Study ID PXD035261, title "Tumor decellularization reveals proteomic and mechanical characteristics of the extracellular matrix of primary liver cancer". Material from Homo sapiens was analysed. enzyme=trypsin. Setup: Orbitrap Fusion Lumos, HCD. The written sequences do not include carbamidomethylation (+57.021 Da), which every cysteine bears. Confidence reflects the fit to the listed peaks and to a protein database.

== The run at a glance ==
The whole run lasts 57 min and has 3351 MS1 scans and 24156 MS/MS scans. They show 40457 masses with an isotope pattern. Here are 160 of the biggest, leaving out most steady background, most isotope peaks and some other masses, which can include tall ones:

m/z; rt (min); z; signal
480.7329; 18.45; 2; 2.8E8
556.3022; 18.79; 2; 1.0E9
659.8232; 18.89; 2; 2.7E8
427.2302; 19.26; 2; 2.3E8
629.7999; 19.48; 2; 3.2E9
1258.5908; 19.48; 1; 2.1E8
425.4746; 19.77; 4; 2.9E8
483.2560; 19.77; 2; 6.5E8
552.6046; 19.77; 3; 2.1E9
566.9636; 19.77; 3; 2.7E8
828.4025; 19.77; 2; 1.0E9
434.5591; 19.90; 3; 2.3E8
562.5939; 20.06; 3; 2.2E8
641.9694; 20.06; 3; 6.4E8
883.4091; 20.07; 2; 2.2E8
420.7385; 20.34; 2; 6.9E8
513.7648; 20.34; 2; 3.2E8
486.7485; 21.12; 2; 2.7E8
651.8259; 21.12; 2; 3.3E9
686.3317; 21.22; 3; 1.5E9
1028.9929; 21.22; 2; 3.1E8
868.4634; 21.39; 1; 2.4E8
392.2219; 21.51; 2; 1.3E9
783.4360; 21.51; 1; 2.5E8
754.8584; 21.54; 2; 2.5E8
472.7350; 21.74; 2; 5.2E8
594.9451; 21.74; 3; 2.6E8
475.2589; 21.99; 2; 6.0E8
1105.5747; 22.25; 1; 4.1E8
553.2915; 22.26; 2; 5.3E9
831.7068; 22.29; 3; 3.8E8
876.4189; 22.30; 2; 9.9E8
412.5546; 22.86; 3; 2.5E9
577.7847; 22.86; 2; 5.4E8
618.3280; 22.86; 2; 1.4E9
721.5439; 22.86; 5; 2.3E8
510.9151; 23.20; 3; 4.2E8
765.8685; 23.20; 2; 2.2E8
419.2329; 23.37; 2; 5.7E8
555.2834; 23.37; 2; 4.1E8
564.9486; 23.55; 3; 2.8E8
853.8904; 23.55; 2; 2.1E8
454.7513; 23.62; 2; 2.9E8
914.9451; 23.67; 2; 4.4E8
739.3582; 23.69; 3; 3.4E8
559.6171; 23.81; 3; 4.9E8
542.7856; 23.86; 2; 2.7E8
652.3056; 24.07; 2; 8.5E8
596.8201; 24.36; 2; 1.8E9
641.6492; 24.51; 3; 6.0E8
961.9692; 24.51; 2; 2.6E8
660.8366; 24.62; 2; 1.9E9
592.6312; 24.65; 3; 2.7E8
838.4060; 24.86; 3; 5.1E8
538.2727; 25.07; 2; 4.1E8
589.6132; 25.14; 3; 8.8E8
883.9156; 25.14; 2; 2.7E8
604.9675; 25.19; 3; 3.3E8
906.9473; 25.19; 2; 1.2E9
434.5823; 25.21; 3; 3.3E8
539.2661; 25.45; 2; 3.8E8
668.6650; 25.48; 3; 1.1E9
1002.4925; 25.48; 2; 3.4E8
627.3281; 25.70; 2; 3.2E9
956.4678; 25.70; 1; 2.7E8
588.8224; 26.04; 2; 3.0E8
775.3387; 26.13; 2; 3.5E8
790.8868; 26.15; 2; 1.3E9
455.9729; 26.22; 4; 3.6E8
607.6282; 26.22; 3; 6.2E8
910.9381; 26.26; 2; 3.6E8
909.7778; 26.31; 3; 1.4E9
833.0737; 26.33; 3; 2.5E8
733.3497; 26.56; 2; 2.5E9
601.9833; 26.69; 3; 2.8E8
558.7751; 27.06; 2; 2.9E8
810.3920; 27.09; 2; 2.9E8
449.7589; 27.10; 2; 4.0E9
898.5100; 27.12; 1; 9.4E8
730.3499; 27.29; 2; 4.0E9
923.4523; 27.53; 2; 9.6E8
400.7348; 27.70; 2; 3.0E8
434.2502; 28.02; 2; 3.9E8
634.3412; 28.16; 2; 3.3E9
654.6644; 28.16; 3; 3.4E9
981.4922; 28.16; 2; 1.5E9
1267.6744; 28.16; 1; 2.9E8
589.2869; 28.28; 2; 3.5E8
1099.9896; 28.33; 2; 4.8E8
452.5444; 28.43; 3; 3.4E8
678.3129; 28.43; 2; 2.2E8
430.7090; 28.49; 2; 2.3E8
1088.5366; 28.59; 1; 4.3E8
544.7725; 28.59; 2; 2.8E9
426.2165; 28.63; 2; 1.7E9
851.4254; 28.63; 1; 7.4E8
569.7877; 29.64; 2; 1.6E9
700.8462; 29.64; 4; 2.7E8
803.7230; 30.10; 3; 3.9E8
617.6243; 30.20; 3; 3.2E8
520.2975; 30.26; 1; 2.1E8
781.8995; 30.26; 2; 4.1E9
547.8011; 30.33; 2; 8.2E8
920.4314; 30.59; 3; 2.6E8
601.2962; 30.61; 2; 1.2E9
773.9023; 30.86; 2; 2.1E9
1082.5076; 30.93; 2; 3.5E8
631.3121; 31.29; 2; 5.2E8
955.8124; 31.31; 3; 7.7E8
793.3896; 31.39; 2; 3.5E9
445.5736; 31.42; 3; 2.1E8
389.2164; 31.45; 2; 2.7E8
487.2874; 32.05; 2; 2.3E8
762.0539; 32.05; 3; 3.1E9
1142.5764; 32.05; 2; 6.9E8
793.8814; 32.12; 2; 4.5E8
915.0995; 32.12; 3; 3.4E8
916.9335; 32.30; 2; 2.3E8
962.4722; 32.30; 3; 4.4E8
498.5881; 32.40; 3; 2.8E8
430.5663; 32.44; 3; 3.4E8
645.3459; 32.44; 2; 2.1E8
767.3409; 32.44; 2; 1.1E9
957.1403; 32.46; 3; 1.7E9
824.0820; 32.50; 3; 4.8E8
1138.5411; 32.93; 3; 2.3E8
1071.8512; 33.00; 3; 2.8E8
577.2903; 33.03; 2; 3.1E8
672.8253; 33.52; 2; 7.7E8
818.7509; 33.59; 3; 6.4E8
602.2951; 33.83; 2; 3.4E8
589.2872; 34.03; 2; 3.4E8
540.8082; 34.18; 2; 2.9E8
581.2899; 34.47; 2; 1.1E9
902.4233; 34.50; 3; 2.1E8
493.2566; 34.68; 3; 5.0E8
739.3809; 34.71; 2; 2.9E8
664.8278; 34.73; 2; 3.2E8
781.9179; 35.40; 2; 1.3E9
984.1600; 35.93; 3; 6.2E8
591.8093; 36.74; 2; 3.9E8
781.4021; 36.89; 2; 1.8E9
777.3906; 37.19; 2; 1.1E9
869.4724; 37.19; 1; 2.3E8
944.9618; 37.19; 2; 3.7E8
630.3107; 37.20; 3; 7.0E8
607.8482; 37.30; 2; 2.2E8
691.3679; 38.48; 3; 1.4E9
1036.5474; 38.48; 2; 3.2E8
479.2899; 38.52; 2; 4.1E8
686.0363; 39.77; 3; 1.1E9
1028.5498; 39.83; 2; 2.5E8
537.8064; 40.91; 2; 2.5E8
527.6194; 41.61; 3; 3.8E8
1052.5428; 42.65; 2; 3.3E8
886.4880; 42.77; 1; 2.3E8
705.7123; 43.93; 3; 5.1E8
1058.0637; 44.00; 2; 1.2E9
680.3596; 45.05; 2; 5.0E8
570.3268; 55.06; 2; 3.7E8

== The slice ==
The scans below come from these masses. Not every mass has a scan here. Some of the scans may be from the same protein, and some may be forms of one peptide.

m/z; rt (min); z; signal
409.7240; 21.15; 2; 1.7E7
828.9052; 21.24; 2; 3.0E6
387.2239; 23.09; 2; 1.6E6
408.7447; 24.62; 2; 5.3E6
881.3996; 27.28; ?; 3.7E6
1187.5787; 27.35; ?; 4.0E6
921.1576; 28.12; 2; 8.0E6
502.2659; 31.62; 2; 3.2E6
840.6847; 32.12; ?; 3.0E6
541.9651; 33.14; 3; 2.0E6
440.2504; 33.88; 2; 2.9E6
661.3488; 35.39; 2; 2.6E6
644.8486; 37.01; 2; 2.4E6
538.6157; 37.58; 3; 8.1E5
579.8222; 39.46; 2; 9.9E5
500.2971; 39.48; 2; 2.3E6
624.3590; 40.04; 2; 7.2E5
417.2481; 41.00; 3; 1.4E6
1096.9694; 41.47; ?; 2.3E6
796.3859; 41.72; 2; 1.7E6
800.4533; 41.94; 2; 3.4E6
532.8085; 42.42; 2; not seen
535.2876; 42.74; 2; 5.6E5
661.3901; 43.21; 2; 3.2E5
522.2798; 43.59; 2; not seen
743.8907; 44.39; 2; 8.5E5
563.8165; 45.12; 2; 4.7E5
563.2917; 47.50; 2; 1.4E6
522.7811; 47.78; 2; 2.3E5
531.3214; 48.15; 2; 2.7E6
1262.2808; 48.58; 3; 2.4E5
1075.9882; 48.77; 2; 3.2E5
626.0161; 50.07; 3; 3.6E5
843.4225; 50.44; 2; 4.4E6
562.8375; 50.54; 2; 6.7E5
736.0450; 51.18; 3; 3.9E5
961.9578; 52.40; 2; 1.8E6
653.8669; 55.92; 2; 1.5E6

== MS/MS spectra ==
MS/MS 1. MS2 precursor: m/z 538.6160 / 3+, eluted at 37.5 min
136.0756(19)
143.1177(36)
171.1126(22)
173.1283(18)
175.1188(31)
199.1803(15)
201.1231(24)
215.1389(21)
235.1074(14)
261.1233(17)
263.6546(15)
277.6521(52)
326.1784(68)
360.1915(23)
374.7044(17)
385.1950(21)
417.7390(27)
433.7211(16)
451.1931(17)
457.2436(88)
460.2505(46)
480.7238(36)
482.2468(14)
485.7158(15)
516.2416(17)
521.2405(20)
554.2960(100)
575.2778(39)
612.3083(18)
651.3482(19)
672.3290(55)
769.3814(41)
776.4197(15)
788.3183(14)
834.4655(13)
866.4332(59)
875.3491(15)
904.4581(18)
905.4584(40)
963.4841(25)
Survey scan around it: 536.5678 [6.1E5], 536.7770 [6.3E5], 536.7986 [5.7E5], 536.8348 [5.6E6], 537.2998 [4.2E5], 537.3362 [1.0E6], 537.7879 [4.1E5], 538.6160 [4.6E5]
Fragment assignments: imm. Y at 136.0756, internal GL-CO at 143.1177, internal GL at 171.1126, y1 at 175.1188, b2 at 261.1233, b3 at 360.1915, y7 2+ at 385.1950, y8 2+ at 433.7211, b4 at 457.2436, y4 at 460.2505, y9 2+ at 482.2468, b5 at 554.2960, y5 at 575.2778, b6 at 651.3482, y6 at 672.3290, y7 at 769.3814, y8 at 866.4332, y9 at 963.4841
Leading candidate: PYVPPPPPPPDGLDR
ID confidence: 99%
Competing matches: none

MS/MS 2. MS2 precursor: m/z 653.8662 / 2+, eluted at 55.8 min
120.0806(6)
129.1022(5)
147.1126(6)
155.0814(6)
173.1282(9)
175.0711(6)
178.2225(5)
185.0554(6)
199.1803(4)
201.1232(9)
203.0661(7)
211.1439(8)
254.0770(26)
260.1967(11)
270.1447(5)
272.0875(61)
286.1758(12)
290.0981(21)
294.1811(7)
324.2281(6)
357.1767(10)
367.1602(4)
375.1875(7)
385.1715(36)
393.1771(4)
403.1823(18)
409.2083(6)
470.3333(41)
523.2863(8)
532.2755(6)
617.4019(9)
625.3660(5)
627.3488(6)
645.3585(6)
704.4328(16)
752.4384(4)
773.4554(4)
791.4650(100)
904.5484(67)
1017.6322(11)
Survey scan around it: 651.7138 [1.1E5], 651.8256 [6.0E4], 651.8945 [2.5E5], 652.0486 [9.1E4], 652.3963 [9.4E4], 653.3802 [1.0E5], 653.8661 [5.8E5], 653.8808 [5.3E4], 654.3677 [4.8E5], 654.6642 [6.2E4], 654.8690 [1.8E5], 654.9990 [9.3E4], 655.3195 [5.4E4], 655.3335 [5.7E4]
Fragment assignments: imm. F at 120.0806, y1-H2O at 129.1022, y1 at 147.1126, internal SL-CO at 173.1282, a2 at 175.0711, b2-H2O at 185.0554, internal SL at 201.1232, b2 at 203.0661, internal PL at 211.1439, y2 at 260.1967, b3-H2O at 272.0875, b3 at 290.0981, internal PLL at 324.2281, a4 at 375.1875, b4-H2O at 385.1715, b4 at 403.1823, y4 at 470.3333, y5 at 617.4019, prec-NH3 2+ at 645.3585, y6 at 704.4328, y7-H2O at 773.4554, y7 at 791.4650, y8 at 904.5484, y9 at 1017.6322
Leading candidate: DSSLISSFPLLK
ID confidence: 99%
Competing matches: none

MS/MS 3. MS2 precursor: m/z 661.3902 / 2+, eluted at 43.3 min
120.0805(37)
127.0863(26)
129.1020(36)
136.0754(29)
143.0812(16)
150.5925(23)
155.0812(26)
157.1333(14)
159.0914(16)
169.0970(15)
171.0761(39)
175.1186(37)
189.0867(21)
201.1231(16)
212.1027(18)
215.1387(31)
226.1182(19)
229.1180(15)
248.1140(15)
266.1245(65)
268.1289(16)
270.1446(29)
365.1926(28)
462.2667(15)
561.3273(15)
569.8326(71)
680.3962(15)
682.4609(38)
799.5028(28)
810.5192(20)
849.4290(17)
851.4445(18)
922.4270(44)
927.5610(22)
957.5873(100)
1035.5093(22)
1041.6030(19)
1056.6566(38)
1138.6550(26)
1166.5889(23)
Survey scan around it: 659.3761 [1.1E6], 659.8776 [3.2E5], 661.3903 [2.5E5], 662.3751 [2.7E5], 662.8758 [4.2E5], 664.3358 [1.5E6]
Fragment assignments: imm. F at 120.0805, y1 at 175.1186, b3-H2O at 248.1140, b3 at 266.1245, b4 at 365.1926, y6 at 682.4609, y7 at 810.5192, y8 at 957.5873, y9 at 1056.6566
Leading candidate: GAHVFQPLLIAR
ID confidence: 90%
Competing matches: none

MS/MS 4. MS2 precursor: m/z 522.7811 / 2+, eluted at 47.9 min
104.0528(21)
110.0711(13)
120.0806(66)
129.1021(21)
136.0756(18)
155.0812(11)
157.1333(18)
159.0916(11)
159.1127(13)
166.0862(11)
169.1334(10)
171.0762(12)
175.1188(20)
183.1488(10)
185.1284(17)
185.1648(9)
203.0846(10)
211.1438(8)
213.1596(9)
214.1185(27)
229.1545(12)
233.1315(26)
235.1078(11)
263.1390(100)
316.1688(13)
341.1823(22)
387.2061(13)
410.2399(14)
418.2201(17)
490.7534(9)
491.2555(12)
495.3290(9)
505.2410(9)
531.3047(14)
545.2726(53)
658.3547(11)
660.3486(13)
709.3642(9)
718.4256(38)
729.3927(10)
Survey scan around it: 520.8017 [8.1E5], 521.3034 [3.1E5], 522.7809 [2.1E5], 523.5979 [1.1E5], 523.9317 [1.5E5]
Fragment assignments: imm. M at 104.0528, a2 at 157.1333, imm. W at 159.0916, b2 at 185.1284, b3 at 316.1688, internal PDK at 341.1823, b4 at 387.2061, y4 at 545.2726, y5 at 658.3547, y6 at 729.3927
Leading candidate: LAMAIPDKW
ID confidence: 98%
Competing matches: none

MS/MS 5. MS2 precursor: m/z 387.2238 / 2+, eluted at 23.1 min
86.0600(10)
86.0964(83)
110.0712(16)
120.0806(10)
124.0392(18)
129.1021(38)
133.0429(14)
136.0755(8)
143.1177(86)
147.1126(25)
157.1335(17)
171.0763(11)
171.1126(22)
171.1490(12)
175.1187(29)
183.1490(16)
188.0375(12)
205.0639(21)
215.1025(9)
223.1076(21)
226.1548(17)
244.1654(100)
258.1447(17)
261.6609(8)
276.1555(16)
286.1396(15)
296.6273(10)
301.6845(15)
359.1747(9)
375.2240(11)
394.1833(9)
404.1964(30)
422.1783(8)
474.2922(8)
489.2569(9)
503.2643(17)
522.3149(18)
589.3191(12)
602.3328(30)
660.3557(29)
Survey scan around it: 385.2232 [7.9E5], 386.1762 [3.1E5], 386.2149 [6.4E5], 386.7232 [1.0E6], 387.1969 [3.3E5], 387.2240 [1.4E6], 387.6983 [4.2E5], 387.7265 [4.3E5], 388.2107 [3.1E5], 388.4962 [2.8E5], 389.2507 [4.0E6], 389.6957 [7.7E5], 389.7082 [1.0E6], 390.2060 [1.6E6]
Fragment assignments: imm. L/I at 86.0964, y1-H2O at 129.1021, y1 at 147.1126, a2 at 157.1335, y2-H2O at 258.1447, y2 at 276.1555, internal ADV at 286.1396, y3 at 375.2240, y4 at 474.2922, y5 at 589.3191, y6 at 660.3557
Leading candidate: IADVVEK
ID confidence: 98%
Competing matches: none

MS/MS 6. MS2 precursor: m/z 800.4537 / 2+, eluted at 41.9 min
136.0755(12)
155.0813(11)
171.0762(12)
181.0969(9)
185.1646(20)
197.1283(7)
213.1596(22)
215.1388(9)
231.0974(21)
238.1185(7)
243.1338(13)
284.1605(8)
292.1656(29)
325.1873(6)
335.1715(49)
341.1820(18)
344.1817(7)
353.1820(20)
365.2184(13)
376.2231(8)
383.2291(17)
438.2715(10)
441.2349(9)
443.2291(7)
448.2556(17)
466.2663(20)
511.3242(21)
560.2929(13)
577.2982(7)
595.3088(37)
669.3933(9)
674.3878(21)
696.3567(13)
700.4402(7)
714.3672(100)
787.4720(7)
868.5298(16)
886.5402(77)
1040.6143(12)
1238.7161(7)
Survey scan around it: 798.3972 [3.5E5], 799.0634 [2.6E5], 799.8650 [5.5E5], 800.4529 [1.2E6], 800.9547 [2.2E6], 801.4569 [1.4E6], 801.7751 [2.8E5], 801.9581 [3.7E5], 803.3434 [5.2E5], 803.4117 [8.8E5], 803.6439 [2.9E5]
Fragment assignments: imm. Y at 136.0755, internal PG at 155.0813, a2 at 185.1646, internal PV at 197.1283, b2 at 213.1596, internal TL at 215.1388, y2-H2O at 231.0974, internal LE at 243.1338, internal PVS at 284.1605, internal YK at 292.1656, internal SVPG at 341.1820, y3-H2O at 344.1817, internal PGPT at 353.1820, b3 at 376.2231, internal PVSV at 383.2291, internal PTLE at 441.2349, internal PGPTL at 466.2663, y5 at 560.2929, internal PGPTLE at 595.3088, y7-H2O at 696.3567, b6 at 700.4402, y7 at 714.3672, b7 at 787.4720, b8-H2O at 868.5298, b8 at 886.5402, b10 at 1040.6143, b12 at 1238.7161
Leading candidate: IVYKPVSVPGPTLET
ID confidence: 99%
Competing matches: none

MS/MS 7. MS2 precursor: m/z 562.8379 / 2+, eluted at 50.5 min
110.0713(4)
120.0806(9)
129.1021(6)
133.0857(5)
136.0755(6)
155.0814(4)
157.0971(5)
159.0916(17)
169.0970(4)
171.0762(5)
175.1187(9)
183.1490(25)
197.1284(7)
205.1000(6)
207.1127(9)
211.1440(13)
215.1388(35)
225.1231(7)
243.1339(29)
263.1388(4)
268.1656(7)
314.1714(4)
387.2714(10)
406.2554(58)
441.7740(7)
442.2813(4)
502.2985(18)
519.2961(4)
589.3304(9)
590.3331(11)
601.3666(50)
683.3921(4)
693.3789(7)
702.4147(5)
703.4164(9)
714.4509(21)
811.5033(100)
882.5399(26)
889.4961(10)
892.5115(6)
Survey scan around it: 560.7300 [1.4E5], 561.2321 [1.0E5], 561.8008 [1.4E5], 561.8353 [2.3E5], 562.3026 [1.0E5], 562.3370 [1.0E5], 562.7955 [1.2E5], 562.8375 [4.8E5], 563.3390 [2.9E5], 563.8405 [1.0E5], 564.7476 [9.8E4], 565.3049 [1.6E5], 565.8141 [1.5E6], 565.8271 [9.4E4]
Fragment assignments: internal AP at 169.0970, y1 at 175.1187, internal PI-CO at 183.1490, internal PI at 211.1440, a2 at 215.1388, b2-H2O at 225.1231, b2 at 243.1339, b3 at 314.1714, y3 at 387.2714, y7 2+ at 406.2554, y8 2+ at 441.7740, y4 at 502.2985, y5 at 601.3666, y6 at 714.4509, y7 at 811.5033, y8 at 882.5399
Leading candidate: ELAPIVDLVR
ID confidence: 99%
Competing matches: none

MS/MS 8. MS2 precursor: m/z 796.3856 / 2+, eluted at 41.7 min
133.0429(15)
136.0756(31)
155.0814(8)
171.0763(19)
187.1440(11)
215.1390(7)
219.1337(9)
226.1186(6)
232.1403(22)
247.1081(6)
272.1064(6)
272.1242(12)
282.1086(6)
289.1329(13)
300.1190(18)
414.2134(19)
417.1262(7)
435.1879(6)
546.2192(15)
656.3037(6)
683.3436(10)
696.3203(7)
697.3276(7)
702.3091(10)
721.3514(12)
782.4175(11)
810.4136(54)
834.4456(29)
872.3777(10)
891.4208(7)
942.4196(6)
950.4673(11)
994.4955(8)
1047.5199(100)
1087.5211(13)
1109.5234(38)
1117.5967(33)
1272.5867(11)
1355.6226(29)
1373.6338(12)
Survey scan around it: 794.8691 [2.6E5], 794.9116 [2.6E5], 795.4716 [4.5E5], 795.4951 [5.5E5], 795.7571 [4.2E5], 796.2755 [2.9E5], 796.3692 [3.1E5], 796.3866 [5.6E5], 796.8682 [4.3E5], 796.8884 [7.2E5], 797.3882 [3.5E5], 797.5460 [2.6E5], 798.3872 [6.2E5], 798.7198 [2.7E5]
Fragment assignments: imm. Y at 136.0756, y2 at 219.1337, internal PSD-H2O at 282.1086, internal PSD at 300.1190, b3 at 414.2134, b6 at 697.3276, a7 at 782.4175, b7 at 810.4136, b9 at 994.4955, b10 at 1109.5234, b11 at 1272.5867, b12-H2O at 1355.6226, b12 at 1373.6338
Leading candidate: YLHPEGLPSDYTIS
ID confidence: 99%
Competing matches: none

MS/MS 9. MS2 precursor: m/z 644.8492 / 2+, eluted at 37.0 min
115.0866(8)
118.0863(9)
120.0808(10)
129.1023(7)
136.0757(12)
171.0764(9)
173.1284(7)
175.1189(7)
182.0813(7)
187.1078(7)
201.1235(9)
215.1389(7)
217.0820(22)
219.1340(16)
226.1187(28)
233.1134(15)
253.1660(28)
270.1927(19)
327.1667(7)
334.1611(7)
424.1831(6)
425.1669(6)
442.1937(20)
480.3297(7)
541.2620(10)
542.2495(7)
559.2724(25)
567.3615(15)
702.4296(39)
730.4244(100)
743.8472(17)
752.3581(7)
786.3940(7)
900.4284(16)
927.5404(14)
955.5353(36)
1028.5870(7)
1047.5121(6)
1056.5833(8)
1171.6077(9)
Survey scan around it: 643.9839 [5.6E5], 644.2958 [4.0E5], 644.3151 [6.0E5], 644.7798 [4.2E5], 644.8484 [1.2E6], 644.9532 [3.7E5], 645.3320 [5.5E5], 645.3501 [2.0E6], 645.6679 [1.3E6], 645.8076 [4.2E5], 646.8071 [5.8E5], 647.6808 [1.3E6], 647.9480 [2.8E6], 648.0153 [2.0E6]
Fragment assignments: y1 at 118.0863, imm. Y at 136.0757, internal LS-CO at 173.1284, internal LS at 201.1235, internal TD at 217.0820, internal PQ at 226.1187, y2 at 233.1134, b2-NH3 at 253.1660, b2 at 270.1927, internal PQT at 327.1667, y3 at 334.1611, internal PQTD at 442.1937, b4 at 480.3297, y5-H2O at 541.2620, y5-NH3 at 542.2495, y5 at 559.2724, b5 at 567.3615, a6 at 702.4296, b6 at 730.4244, a8 at 927.5404, b8 at 955.5353, a9 at 1028.5870, b9 at 1056.5833, b10 at 1171.6077
Leading candidate: LRPLSYPQTDV
ID confidence: 99%
Competing matches: none

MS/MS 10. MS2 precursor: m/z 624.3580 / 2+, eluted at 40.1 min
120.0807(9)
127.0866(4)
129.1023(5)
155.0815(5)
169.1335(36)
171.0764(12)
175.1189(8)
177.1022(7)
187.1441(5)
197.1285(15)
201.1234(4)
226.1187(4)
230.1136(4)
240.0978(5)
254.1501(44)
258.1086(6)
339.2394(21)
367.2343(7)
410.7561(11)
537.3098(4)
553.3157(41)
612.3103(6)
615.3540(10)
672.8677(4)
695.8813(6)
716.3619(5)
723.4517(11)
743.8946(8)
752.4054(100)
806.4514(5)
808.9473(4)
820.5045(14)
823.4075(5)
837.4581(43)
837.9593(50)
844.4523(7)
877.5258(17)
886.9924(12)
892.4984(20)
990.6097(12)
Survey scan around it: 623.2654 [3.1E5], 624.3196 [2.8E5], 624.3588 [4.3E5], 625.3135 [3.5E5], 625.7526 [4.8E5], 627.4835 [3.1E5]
Fragment assignments: y1 at 175.1189, a2 at 230.1136, b2-H2O at 240.0978, b2 at 258.1086, y8 2+ at 410.7561, prec-H2O 2+ at 615.3540, y7 at 723.4517, y8 at 820.5045, y9 at 877.5258, y10 at 990.6097
Leading candidate: QELGPPALVAPR
ID confidence: 99%
Competing matches: none

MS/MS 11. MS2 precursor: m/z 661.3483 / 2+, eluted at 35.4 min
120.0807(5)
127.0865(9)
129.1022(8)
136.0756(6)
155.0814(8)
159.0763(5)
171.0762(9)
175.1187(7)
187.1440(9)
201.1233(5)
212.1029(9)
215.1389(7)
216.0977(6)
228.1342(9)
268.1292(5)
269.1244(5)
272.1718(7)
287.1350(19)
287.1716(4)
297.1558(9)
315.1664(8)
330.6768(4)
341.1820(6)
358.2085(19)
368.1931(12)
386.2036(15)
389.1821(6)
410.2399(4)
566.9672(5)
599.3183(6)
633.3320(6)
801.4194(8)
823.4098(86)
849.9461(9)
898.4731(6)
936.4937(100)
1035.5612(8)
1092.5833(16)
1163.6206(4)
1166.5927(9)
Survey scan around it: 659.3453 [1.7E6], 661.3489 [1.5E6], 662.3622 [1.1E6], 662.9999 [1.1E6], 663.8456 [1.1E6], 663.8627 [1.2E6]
Fragment assignments: imm. Y at 136.0756, b2 at 159.0763, y1 at 175.1187, b3-H2O at 212.1029, internal SAG at 216.0977, internal AGV at 228.1342, b4-H2O at 269.1244, y2 at 272.1718, b4 at 287.1350, internal SAGV at 315.1664, a5 at 358.2085, b5-H2O at 368.1931, b5 at 386.2036, internal PYQ at 389.1821, y6 at 823.4098, y7 at 936.4937, y8 at 1035.5612, y9 at 1092.5833, y10 at 1163.6206
Leading candidate: ASAGVIYPYQPR
ID confidence: 99%
Competing matches: none

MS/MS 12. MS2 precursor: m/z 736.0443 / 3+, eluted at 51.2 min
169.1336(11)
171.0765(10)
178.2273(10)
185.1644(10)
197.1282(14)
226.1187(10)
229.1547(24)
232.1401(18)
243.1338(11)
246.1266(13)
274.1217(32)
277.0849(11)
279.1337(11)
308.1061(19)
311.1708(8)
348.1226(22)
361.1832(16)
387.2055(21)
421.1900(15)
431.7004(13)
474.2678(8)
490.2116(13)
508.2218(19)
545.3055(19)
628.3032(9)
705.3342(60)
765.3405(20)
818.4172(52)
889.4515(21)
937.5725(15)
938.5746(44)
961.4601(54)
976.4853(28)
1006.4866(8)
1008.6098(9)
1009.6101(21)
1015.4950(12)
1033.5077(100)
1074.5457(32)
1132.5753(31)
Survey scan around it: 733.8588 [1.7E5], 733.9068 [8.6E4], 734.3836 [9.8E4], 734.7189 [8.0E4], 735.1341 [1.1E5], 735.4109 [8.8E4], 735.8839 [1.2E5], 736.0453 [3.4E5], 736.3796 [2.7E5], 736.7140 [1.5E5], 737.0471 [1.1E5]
Fragment assignments: internal PV-CO at 169.1336, internal PV at 197.1282, y2 at 232.1401, internal LE at 243.1338, internal LC-CO at 246.1266, internal LC at 274.1217, y3 at 361.1832, b8 2+ at 431.7004, y4 at 474.2678, y5 at 545.3055, y6 at 705.3342, b7 at 765.3405, y7 at 818.4172, y8 at 889.4515, b9 at 961.4601, y9 at 976.4853, y10-H2O at 1015.4950, y10 at 1033.5077, b10 at 1074.5457, y11 at 1132.5753
Leading candidate: GYKGEETPVIVGSALCALEGR
ID confidence: 99%
Competing matches: none

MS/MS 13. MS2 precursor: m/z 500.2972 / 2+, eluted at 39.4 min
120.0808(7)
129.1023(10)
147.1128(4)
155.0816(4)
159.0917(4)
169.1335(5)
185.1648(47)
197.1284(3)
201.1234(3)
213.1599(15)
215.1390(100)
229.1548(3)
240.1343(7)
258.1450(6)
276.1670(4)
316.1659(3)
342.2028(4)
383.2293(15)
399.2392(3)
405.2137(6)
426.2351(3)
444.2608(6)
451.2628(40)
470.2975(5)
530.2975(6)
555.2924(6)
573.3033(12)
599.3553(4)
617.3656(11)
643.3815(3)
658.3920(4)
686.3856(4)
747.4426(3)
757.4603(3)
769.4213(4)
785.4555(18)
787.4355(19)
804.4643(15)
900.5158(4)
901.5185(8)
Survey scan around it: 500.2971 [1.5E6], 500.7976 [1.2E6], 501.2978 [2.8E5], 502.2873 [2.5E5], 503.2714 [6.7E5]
Fragment assignments: imm. F at 120.0808, a2 at 185.1648, y2-H2O at 197.1284, b2 at 213.1599, y2 at 215.1390, internal EK-H2O at 240.1343, internal EK at 258.1450, internal FPA at 316.1659, b3 at 342.2028, y4 at 383.2293, internal EKF at 405.2137, internal KFPA at 444.2608, b4 at 470.2975, y5 at 530.2975, b5-H2O at 599.3553, b5 at 617.3656, y6 at 658.3920, a7 at 757.4603, y7-H2O at 769.4213, b7 at 785.4555, y7 at 787.4355, y8 at 900.5158
Leading candidate: VIEKFPAPV
ID confidence: 99%
Competing matches: none

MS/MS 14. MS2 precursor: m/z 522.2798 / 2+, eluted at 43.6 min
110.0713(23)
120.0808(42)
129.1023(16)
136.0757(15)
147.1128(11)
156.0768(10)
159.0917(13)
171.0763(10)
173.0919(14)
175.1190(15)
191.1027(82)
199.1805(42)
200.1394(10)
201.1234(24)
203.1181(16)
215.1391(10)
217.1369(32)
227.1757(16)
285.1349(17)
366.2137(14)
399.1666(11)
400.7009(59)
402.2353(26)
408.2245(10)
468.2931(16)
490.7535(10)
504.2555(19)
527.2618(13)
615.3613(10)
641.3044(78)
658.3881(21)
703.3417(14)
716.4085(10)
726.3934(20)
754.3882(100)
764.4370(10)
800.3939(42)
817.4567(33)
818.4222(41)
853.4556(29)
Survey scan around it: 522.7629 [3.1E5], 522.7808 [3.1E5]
Fragment assignments: imm. H at 110.0713, imm. F at 120.0808, y2-H2O at 173.0919, y2 at 191.1027, b2 at 285.1349, b4 at 527.2618, b5 at 641.3044, a6 at 726.3934, b6 at 754.3882, b7 at 853.4556
Leading candidate: HFLENLVTA
ID confidence: 98%
Competing matches: none

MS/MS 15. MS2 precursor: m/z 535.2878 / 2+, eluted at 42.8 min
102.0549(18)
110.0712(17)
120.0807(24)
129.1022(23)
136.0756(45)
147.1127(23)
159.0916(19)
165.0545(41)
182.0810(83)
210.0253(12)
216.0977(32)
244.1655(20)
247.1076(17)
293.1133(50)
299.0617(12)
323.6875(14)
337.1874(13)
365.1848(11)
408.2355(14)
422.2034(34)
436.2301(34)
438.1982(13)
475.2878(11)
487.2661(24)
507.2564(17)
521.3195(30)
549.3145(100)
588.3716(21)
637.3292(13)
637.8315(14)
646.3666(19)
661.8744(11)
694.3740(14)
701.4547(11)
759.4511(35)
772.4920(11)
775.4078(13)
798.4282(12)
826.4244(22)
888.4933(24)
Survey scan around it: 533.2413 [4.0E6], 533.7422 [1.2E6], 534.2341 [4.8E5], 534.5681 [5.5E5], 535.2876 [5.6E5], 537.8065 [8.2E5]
Fragment assignments: imm. E at 102.0549, imm. H at 110.0712, imm. Y at 136.0756, y1 at 182.0810, y2-H2O at 293.1133, b6 2+ at 323.6875, a4 at 408.2355, b4 at 436.2301, a5 at 521.3195, b5 at 549.3145, b6 at 646.3666, b7 at 759.4511, b8 at 888.4933
Leading candidate: ALNHLPLEY
ID confidence: 99%
Competing matches: none

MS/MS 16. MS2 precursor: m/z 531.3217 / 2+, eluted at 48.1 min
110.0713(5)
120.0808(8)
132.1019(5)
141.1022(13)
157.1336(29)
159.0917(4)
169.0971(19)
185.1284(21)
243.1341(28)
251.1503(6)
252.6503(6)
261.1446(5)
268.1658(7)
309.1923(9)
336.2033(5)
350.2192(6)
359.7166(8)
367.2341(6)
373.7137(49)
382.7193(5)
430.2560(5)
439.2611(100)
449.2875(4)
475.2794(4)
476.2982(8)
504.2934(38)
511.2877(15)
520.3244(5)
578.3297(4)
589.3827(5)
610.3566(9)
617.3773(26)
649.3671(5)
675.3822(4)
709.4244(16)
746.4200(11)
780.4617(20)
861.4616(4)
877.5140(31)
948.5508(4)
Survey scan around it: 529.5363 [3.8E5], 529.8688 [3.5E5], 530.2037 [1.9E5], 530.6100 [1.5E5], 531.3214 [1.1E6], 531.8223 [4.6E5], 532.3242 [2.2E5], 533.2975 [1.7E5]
Fragment assignments: imm. H at 110.0713, y1 at 132.1019, internal AP-CO at 141.1022, a2 at 157.1336, internal AP at 169.0971, b2 at 185.1284, y2-H2O at 243.1341, internal HI at 251.1503, y2 at 261.1446, internal PAV at 268.1658, internal VVH at 336.2033, internal VHI at 350.2192, internal PAVV at 367.2341, y8-H2O 2+ at 430.2560, y8 2+ at 439.2611, internal VVHI at 449.2875, internal PAVVH at 504.2934, y4 at 511.2877, y5 at 610.3566, internal PAVVHI at 617.3773, y6 at 709.4244, y7 at 780.4617, y8 at 877.5140, y9 at 948.5508
Leading candidate: IAPAVVHIEL
ID confidence: 99%
Competing matches: none

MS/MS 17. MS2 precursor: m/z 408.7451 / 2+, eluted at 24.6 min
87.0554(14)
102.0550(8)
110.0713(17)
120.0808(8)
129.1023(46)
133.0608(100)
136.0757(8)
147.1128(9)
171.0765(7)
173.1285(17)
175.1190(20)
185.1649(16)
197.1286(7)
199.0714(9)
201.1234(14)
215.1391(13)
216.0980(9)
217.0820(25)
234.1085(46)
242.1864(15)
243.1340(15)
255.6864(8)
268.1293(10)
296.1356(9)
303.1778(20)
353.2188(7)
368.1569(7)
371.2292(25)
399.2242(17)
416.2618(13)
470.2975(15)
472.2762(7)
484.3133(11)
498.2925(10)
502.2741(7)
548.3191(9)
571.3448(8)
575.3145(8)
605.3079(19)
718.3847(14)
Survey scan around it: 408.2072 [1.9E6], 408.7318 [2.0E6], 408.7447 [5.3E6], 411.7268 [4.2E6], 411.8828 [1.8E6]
Fragment assignments: imm. N at 87.0554, imm. E at 102.0550, y1 at 133.0608, y2-H2O at 216.0980, y2-NH3 at 217.0820, y2 at 234.1085, b2 at 242.1864, b3-H2O at 353.2188, b3 at 371.2292, internal KEIV at 470.2975, b4 at 484.3133
Leading candidate: LKEIVTN
ID confidence: 98%
Competing matches: none

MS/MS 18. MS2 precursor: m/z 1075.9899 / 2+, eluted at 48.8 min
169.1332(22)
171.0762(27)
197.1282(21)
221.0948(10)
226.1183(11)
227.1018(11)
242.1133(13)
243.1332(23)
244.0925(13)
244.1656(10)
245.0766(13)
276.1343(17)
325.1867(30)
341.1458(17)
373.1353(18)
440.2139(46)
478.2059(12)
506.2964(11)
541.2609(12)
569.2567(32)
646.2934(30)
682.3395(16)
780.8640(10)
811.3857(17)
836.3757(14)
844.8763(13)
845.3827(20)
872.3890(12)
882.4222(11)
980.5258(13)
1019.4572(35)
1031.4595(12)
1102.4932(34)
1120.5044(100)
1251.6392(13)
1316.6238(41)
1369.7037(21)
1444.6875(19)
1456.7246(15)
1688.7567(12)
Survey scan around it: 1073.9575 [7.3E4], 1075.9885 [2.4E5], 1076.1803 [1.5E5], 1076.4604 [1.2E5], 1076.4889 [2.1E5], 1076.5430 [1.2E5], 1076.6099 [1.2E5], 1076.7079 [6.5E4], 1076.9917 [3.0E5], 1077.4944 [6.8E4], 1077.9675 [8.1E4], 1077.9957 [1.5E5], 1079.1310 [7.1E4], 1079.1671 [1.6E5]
Fragment assignments: internal PV-CO at 169.1332, internal PV at 197.1282, y2 at 221.0948, internal QP at 226.1183, internal PE at 227.1018, internal EL at 243.1332, internal DQ at 244.0925, internal DE at 245.0766, internal PVQ at 325.1867, internal PDQ at 341.1458, internal QDE at 373.1353, internal PVQD at 440.2139, internal HPDQ at 478.2059, internal PVQDE at 569.2567, b6 at 646.2934, internal PVQDEL at 682.3395, b15 2+ at 844.8763, b15 2+ M+1 at 845.3827, b8 at 872.3890, b9 at 1019.4572, b10-H2O at 1102.4932, b10 at 1120.5044, b12 at 1316.6238, b13 at 1444.6875, b15 at 1688.7567
Leading candidate: APHPDQPEFTPVQDELEAM
ID confidence: 90%
Competing matches: none

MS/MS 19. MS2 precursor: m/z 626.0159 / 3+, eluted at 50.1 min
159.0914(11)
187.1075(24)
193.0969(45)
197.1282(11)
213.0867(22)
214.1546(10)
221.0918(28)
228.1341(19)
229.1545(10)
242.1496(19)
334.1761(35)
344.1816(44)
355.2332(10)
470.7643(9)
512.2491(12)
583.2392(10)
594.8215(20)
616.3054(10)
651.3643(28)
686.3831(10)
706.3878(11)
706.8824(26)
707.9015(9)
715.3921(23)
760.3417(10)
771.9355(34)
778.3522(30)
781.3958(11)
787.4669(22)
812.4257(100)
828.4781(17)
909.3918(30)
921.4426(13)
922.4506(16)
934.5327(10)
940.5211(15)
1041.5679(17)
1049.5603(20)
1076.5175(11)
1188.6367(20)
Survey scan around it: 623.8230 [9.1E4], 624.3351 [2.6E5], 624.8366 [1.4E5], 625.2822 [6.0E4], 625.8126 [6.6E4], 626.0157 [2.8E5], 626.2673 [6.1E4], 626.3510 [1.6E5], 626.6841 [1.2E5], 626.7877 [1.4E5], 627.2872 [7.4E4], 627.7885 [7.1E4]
Fragment assignments: a2 at 193.0969, internal PV at 197.1282, internal LQ-CO at 214.1546, b2 at 221.0918, internal VQ at 228.1341, internal LQ at 242.1496, b3 at 334.1761, internal LLQ at 355.2332, y8 2+ at 470.7643, y10 2+ at 594.8215, y5 at 616.3054, y11 2+ at 651.3643, b12-NH3 2+ at 686.3831, y12-H2O 2+ at 706.3878, y12-NH3 2+ at 706.8824, y12 2+ at 715.3921, y13 2+ at 771.9355, y7 at 812.4257, y14 2+ at 828.4781, y8 at 940.5211, y9 at 1041.5679, y10 at 1188.6367
Leading candidate: GYLLQIFTKPVQDRPT
ID confidence: 99%
Competing matches: none

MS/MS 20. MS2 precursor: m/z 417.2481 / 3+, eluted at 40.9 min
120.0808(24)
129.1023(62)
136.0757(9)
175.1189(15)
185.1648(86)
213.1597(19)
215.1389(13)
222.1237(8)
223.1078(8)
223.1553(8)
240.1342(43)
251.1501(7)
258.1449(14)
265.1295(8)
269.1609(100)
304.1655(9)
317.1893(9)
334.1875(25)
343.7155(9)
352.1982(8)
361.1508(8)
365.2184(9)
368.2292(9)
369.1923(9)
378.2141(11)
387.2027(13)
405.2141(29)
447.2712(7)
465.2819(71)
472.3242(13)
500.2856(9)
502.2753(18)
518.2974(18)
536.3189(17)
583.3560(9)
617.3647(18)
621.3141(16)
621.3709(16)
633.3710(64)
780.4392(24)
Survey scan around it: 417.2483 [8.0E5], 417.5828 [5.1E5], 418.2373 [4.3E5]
Relative to scan 13, this peptide measures about 250.14 Da heavier. Recurring here: scan 13's b2 and b5. Shifted by that mass: that scan's y2 to 465.2819 (y4 here), y4 to 633.3710 (y6 here), y5 to 780.4392 (y7 here).
Fragment assignments: imm. F at 120.0808, a2 at 185.1648, b2 at 213.1597, internal EK-H2O at 240.1342, y2-H2O at 251.1501, internal EK at 258.1449, y2 at 269.1609, y6 2+ at 317.1893, internal PVH at 334.1875, internal PAPV at 365.2184, y3 at 368.2292, internal EKF-H2O at 387.2027, internal EKF at 405.2141, y4-H2O at 447.2712, y4 at 465.2819, internal PAPVH at 502.2753, internal IEKF at 518.2974, y5 at 536.3189, b5 at 617.3647, y6 at 633.3710, y7 at 780.4392
Leading candidate: VIEKFPAPVHI
ID confidence: 99%
Competing matches: none

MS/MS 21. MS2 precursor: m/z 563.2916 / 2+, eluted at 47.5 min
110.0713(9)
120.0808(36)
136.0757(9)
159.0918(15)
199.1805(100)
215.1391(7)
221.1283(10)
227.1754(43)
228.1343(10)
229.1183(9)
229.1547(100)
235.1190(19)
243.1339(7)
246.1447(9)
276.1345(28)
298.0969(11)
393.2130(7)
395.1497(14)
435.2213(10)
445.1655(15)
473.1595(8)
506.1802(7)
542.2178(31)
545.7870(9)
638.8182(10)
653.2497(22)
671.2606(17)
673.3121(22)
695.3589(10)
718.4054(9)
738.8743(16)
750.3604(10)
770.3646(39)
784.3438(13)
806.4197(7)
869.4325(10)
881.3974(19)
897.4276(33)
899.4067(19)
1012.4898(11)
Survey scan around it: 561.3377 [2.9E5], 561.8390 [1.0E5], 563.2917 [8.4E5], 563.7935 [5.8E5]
Fragment assignments: imm. H at 110.0713, imm. F at 120.0808, a2 at 199.1805, internal LE-CO at 215.1391, b2 at 227.1754, y2 at 229.1547, internal PH at 235.1190, internal LE at 243.1339, internal HC at 298.0969, internal PHC at 395.1497, internal HCF at 445.1655, internal PHCF at 542.2178, y5 at 673.3121, b6 at 750.3604, y6 at 770.3646, a7 at 869.4325, y7-H2O at 881.3974, b7 at 897.4276, y7 at 899.4067, y8 at 1012.4898
Leading candidate: LLEPHCFPL
ID confidence: 99%
Competing matches: none

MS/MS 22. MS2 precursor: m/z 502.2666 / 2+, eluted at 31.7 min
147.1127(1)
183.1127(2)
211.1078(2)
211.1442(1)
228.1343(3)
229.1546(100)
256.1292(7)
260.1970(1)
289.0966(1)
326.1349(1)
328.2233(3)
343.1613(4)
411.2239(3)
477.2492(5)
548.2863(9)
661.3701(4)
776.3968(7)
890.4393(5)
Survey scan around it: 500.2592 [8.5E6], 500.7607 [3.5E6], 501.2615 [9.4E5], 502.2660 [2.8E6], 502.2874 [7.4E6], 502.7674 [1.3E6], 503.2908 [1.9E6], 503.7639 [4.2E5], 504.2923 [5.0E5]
Fragment assignments: y1 at 147.1127, b2-NH3 at 211.1078, b2 at 228.1343, y2 at 260.1970, internal AGC at 289.0966, b3-NH3 at 326.1349, b3 at 343.1613, y4 at 477.2492, y5 at 548.2863, y6 at 661.3701, y7 at 776.3968, y8 at 890.4393
Leading candidate: LNDLAGCIK
ID confidence: 99%
Competing matches: none

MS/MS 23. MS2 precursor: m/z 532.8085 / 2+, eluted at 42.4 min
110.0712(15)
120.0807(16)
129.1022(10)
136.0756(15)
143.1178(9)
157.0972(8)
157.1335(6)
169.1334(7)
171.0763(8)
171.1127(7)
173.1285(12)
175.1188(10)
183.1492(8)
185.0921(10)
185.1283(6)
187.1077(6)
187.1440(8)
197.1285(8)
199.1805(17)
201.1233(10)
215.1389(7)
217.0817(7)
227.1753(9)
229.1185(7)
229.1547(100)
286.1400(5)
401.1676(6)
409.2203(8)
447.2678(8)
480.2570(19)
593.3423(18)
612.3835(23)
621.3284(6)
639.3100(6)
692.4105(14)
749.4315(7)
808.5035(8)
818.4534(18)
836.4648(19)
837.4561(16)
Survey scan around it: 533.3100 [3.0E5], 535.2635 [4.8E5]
Fragment assignments: imm. H at 110.0712, internal VG-CO at 129.1022, internal VG at 157.0972, internal AL-CO at 157.1335, internal SL-CO at 173.1285, internal SP at 185.0921, internal AL at 185.1283, internal SL at 201.1233, y2 at 229.1547, b4 at 409.2203, b5 at 480.2570, b6 at 593.3423, b7 at 692.4105, b8 at 749.4315, b9-H2O at 818.4534, b9 at 836.4648
Leading candidate: ASLHALVGSPI
ID confidence: 99%
Competing matches: none

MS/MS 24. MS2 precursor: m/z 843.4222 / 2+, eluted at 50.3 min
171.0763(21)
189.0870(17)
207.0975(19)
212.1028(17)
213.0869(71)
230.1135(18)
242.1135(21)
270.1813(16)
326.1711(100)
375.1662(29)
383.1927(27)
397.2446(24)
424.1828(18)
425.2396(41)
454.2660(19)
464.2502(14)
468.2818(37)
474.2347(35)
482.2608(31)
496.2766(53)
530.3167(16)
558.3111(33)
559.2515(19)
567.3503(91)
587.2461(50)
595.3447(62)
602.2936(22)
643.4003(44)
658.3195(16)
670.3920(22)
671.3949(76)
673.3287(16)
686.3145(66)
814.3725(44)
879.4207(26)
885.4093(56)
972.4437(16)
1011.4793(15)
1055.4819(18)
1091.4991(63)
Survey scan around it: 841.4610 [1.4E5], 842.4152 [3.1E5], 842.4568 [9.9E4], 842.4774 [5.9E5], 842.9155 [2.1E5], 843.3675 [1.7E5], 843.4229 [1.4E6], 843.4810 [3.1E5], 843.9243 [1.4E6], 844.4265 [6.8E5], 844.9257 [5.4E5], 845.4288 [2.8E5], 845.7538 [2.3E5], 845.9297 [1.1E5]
Fragment assignments: y2-H2O at 189.0870, y2 at 207.0975, b4 at 383.1927, a5 at 468.2818, b5 at 496.2766, a6 at 567.3503, b6 at 595.3447, y8 at 879.4207, y10 at 1091.4991
Leading candidate: GLPDLVPDPNYVQAST
ID confidence: 90%
Competing matches: none

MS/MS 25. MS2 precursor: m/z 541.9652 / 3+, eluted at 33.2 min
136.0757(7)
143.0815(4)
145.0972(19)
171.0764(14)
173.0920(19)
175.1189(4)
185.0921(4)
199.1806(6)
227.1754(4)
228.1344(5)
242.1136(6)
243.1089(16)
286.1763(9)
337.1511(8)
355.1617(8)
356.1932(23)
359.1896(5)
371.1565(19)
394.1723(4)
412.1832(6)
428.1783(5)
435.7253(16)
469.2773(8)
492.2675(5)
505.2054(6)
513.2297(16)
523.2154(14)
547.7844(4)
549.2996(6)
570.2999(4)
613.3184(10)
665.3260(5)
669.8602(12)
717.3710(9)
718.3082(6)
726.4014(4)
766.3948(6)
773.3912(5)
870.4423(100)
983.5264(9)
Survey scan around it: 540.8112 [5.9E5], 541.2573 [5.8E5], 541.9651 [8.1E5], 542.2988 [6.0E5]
Fragment assignments: a2 at 145.0972, b2 at 173.0920, y1 at 175.1189, internal PS at 185.0921, internal IL-CO at 199.1806, internal IL at 227.1754, internal LN at 228.1344, internal NQ at 243.1089, b3 at 286.1763, internal LNQ at 356.1932, y8 2+ at 435.7253, internal ILNQ at 469.2773, y9 2+ at 492.2675, y10-NH3 2+ at 547.7844, y5 at 549.2996, y11 2+ at 613.3184, y12 2+ at 669.8602, y13 2+ at 726.4014, y7 at 773.3912, y8 at 870.4423, y9 at 983.5264
Leading candidate: TAILNQIPSHSSSIR
ID confidence: 99%
Competing matches: none

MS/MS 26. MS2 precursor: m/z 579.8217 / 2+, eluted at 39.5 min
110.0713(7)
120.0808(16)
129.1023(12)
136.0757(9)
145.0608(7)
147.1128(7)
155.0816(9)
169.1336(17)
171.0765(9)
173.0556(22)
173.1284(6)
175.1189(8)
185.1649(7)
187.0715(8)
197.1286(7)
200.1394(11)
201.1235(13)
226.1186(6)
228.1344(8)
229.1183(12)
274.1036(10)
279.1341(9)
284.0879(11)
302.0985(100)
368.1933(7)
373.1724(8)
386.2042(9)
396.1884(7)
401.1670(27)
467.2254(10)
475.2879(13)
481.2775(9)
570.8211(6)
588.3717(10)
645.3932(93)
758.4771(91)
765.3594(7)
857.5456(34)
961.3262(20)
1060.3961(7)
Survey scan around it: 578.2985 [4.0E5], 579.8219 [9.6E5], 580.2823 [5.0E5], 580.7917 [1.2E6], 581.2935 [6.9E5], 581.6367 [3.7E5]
Fragment assignments: y1-H2O at 129.1023, a2 at 145.0608, y1 at 147.1128, b2 at 173.0556, internal GE at 187.0715, internal IN-CO at 200.1394, internal EV-CO at 201.1235, internal IN at 228.1344, internal EV at 229.1183, a3 at 274.1036, b3-H2O at 284.0879, b3 at 302.0985, a4 at 373.1724, internal GINT at 386.2042, b4 at 401.1670, y4 at 475.2879, prec-H2O 2+ at 570.8211, y5 at 588.3717, y6 at 645.3932, y7 at 758.4771, y8 at 857.5456
Leading candidate: DGEVIGINTLK
ID confidence: 99%
Competing matches: none

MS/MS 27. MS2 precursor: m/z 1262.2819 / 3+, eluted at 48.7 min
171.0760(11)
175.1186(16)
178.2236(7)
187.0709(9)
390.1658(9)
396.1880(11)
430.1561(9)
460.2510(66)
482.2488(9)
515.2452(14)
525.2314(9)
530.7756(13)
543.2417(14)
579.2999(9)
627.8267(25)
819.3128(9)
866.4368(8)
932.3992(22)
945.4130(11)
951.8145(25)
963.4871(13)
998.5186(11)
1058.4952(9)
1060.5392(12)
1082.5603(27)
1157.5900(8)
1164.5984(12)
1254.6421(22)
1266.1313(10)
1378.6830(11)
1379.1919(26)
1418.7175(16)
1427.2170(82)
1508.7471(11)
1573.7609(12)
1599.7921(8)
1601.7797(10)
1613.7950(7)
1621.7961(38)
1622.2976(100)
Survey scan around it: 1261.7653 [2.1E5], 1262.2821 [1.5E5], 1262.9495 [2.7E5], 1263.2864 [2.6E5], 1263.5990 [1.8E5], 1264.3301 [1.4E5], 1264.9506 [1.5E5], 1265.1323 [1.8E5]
Relative to scan 1, the neutral mass is about 2171.00 Da heavier. The peaks in common include that scan's y1, y4, y8, y9 and y9 2+.
Fragment assignments: y1 at 175.1186, internal GE at 187.0709, internal PEY at 390.1658, b5 at 430.1561, y4 at 460.2510, y9 2+ at 482.2488, a6 at 515.2452, b6-H2O at 525.2314, y10 2+ at 530.7756, b6 at 543.2417, y11 2+ at 579.2999, y12 2+ at 627.8267, y8 at 866.4368, b9 at 932.3992, y9 at 963.4871, y18 2+ at 998.5186, y10 at 1060.5392, y20 2+ at 1082.5603, y11 at 1157.5900, y12 at 1254.6421, y23 2+ at 1266.1313, y25 2+ at 1378.6830, y25 2+ M+1 at 1379.1919, y26-NH3 2+ at 1418.7175, y26 2+ at 1427.2170, y29 2+ at 1621.7961, y29 2+ M+1 at 1622.2976
Leading candidate: GGGEELPEYPPQGFYPAPERPYVPPPPPPPDGLDR
ID confidence: 90%
Competing matches: none

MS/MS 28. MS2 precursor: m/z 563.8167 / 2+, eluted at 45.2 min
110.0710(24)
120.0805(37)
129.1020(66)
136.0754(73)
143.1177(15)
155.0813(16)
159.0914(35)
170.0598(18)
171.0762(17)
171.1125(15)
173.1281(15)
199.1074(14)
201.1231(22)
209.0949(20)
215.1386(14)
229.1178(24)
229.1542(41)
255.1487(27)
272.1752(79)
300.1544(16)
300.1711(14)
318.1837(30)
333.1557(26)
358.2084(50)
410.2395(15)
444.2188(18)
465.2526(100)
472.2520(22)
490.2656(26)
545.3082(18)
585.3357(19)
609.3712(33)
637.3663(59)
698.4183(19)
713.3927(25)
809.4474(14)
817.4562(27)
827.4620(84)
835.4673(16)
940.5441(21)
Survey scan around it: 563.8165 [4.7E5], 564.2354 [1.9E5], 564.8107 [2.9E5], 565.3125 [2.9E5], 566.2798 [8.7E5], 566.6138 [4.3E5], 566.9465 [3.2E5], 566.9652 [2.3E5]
Fragment assignments: y1-H2O at 129.1020, imm. W at 159.0914, a2 at 272.1752, b2 at 300.1711, y3 at 358.2084, y4 at 472.2520, y5 at 585.3357, b5-H2O at 637.3663, y6 at 698.4183, y7-H2O at 809.4474, y7 at 827.4620, y8 at 940.5441
Leading candidate: WIEILNPNK
ID confidence: 99%
Competing matches: none

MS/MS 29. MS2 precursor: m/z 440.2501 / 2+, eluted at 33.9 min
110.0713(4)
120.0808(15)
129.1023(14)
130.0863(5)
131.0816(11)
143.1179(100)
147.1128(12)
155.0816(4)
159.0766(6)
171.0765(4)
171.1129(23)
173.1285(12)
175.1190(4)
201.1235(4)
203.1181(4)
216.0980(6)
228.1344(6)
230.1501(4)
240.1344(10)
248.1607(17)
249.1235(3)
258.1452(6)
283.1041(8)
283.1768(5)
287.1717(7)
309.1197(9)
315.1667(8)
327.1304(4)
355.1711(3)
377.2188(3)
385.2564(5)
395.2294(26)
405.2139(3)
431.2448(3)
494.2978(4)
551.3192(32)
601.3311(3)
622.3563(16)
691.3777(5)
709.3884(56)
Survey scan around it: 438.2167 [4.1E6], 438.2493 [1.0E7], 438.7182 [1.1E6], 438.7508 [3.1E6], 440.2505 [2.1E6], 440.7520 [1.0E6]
Fragment assignments: imm. F at 120.0808, y1-H2O at 129.1023, y1-NH3 at 130.0863, internal SA-CO at 131.0816, a2 at 143.1179, y1 at 147.1128, internal SA at 159.0766, b2 at 171.1129, internal LS-CO at 173.1285, internal LS at 201.1235, internal SAG at 216.0980, internal AGV at 228.1344, a3 at 230.1501, b3-H2O at 240.1344, y2 at 248.1607, internal FT at 249.1235, b3 at 258.1452, internal SAGV at 315.1667, y3-H2O at 377.2188, y3 at 395.2294, internal GVFT at 405.2139, prec-H2O 2+ at 431.2448, y4 at 494.2978, y5 at 551.3192, y6 at 622.3563, y7-H2O at 691.3777, y7 at 709.3884
Leading candidate: GLSAGVFTK
ID confidence: 99%
Competing matches: none

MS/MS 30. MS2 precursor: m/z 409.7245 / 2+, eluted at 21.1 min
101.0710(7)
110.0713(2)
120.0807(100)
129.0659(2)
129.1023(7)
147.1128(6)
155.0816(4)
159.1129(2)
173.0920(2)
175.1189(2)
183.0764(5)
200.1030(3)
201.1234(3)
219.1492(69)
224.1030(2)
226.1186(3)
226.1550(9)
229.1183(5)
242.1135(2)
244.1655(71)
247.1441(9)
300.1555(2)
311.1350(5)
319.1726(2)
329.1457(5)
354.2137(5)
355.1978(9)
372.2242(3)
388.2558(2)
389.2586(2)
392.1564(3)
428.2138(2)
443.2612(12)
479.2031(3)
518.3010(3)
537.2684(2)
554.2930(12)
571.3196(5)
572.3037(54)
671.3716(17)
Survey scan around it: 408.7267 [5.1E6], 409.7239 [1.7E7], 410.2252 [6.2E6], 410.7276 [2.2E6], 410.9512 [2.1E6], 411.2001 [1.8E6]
Fragment assignments: imm. Q at 101.0710, imm. F at 120.0807, y1-H2O at 129.1023, y1 at 147.1128, internal AQ at 200.1030, internal VE-CO at 201.1234, a2 at 219.1492, internal QP at 226.1186, y2-H2O at 226.1550, internal VE at 229.1183, y2 at 244.1655, b2 at 247.1441, internal VEA at 300.1555, internal EAQ-H2O at 311.1350, internal EAQ at 329.1457, y3-H2O at 354.2137, y3-NH3 at 355.1978, y3 at 372.2242, internal VEAQ at 428.2138, y4 at 443.2612, y5-H2O at 554.2930, y5 at 572.3037, y6 at 671.3716
Leading candidate: FVEAQPK
ID confidence: 99%
Competing matches: none

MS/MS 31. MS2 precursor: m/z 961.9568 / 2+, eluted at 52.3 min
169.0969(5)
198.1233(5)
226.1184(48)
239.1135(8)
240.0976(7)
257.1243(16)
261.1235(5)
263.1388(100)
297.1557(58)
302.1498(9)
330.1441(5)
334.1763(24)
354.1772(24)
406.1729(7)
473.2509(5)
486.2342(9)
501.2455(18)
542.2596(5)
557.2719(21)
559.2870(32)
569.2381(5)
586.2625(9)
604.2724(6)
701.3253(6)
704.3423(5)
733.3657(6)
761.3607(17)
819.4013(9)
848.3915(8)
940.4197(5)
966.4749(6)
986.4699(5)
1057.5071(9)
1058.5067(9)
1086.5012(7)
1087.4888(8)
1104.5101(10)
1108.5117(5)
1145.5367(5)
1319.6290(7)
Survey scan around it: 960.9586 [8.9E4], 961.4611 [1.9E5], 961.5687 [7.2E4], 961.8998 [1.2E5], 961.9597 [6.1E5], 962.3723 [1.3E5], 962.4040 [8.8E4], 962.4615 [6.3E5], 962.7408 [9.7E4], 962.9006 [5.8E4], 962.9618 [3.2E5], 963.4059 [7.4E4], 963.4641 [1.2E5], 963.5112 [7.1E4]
Fragment assignments: internal AP at 169.0969, internal QP-CO at 198.1233, internal QP at 226.1184, b2-H2O at 239.1135, b2-NH3 at 240.0976, b2 at 257.1243, internal YP at 261.1235, y2 at 263.1388, internal PQA at 297.1557, y3 at 334.1763, b3 at 354.1772, internal PYPQ at 486.2342, internal PQQF at 501.2455, y5-NH3 at 542.2596, internal PYPQA at 557.2719, y5 at 559.2870, b5-H2O at 586.2625, b5 at 604.2724, b6 at 701.3253, internal PQQFPY at 761.3607, y7 at 819.4013, b8-NH3 at 940.4197, y8 at 966.4749, b9-H2O at 1086.5012, b9-NH3 at 1087.4888, b9 at 1104.5101
Leading candidate: QQPSYPQQFPYPQAPF
ID confidence: 99%
Competing matches: none

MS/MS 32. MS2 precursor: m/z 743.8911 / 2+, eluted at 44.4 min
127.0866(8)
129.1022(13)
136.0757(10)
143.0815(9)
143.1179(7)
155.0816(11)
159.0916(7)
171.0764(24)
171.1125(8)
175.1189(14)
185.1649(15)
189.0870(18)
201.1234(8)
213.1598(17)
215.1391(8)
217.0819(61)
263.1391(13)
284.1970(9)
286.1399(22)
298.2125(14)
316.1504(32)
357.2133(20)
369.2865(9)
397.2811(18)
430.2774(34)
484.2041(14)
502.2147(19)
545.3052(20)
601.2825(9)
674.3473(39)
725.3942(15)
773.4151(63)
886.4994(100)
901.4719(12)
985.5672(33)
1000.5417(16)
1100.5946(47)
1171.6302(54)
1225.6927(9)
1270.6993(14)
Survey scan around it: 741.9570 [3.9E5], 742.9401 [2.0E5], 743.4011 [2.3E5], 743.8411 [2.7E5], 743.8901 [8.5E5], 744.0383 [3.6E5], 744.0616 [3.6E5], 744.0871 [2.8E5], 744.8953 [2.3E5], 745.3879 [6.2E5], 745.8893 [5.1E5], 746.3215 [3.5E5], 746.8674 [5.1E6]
Fragment assignments: internal VA-CO at 143.1179, internal VA at 171.1125, y1 at 175.1189, internal VL-CO at 185.1649, a2 at 189.0870, internal VL at 213.1598, b2 at 217.0819, internal VAD at 286.1399, b3 at 316.1504, y4 at 430.2774, b5-H2O at 484.2041, b5 at 502.2147, y5 at 545.3052, b6 at 601.2825, y6 at 674.3473, y7 at 773.4151, y8 at 886.4994, y9 at 985.5672, y10 at 1100.5946, y11 at 1171.6302, y12 at 1270.6993
Leading candidate: SEVADVLVEDGVVR
ID confidence: 99%
Competing matches: none

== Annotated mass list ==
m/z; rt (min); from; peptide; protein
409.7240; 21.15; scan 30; FVEAQPK; APCS
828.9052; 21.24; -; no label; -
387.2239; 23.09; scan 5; IADVVEK; HTRA1 (or a close relative)
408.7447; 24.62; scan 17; LKEIVTN; ATP5F1A
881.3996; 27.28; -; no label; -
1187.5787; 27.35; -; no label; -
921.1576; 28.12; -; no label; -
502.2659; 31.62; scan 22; LNDLAGCIK; ALDH1A1
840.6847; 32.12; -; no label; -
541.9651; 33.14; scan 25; TAILNQIPSHSSSIR; COL14A1
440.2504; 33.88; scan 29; GLSAGVFTK; ALDH1A1
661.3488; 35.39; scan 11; ASAGVIYPYQPR; LOXL1
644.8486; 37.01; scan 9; LRPLSYPQTDV; RAC1 (or a close relative)
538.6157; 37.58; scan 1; PYVPPPPPPPDGLDR; LOXL1
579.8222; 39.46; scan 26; DGEVIGINTLK; HTRA1 (or a close relative)
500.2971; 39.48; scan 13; VIEKFPAPV; APCS
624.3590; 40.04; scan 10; QELGPPALVAPR; LGI4
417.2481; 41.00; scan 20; VIEKFPAPVHI; APCS
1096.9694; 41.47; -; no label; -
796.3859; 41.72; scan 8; YLHPEGLPSDYTIS; COL14A1
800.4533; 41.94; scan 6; IVYKPVSVPGPTLET; COL14A1
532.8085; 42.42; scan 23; ASLHALVGSPI; ACOT2 (or a close relative)
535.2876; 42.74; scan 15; ALNHLPLEY; C6
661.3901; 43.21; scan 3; GAHVFQPLLIAR; LGI4
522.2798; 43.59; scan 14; HFLENLVTA; COL14A1
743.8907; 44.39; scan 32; SEVADVLVEDGVVR; DPYS
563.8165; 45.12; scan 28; WIEILNPNK; GLO1
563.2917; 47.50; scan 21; LLEPHCFPL; C7
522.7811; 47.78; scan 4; LAMAIPDKW; GBE1
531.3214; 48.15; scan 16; IAPAVVHIEL; HTRA1 (or a close relative)
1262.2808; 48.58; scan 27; GGGEELPEYPPQGFYPAPERPYVPPPPPPPDGLDR; LOXL1
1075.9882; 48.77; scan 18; APHPDQPEFTPVQDELEAM; COL14A1
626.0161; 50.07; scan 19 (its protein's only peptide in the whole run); GYLLQIFTKPVQDRPT; HPD (rests on one peptide)
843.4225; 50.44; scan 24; GLPDLVPDPNYVQAST; LOXL1
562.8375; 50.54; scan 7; ELAPIVDLVR; C6
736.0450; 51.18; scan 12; GYKGEETPVIVGSALCALEGR; TUFM
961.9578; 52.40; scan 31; QQPSYPQQFPYPQAPF; LOXL1
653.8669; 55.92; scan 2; DSSLISSFPLLK; GSTA1 (or a close relative)

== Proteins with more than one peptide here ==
- Scans 1, 11, 24, 27 and 31: 5 peptides of Lysyl oxidase homolog 1 (LOXL1, Q08397). These scans cover residues 169-184, 220-231, 238-272 and 368-383 of its 574 residues.
- Scans 3 and 10: 2 peptides of Leucine-rich repeat LGI family member 4 (LGI4, Q8N135). These scans cover residues 452-463 and 492-503 of its 537 residues.
- Scans 5, 16 and 26: 3 peptides of Serine protease HTRA1 (HTRA1, Q92743). These scans cover residues 172-188 and 336-346 of its 480 residues. Each could also come from a close relative.
- Scans 6, 8, 14, 18 and 25: 5 peptides of Collagen alpha-1(XIV) chain (COL14A1, Q05707). These scans cover residues 179-187, 861-875, 1276-1289, 1636-1650 and 1771-1789 of its 1796 residues.
- Scans 7 and 15: 2 peptides of Complement component C6 (C6, P13671). These scans cover residues 341-349 and 486-495 of its 934 residues.
- Scans 13, 20 and 30: 3 peptides of Serum amyloid P-component (APCS, P02743). These scans cover residues 103-113 and 143-149 of its 223 residues.
- Scans 22 and 29: 2 peptides of Aldehyde dehydrogenase 1A1 (ALDH1A1, P00352). These scans cover residues 120-128 and 427-435 of its 501 residues.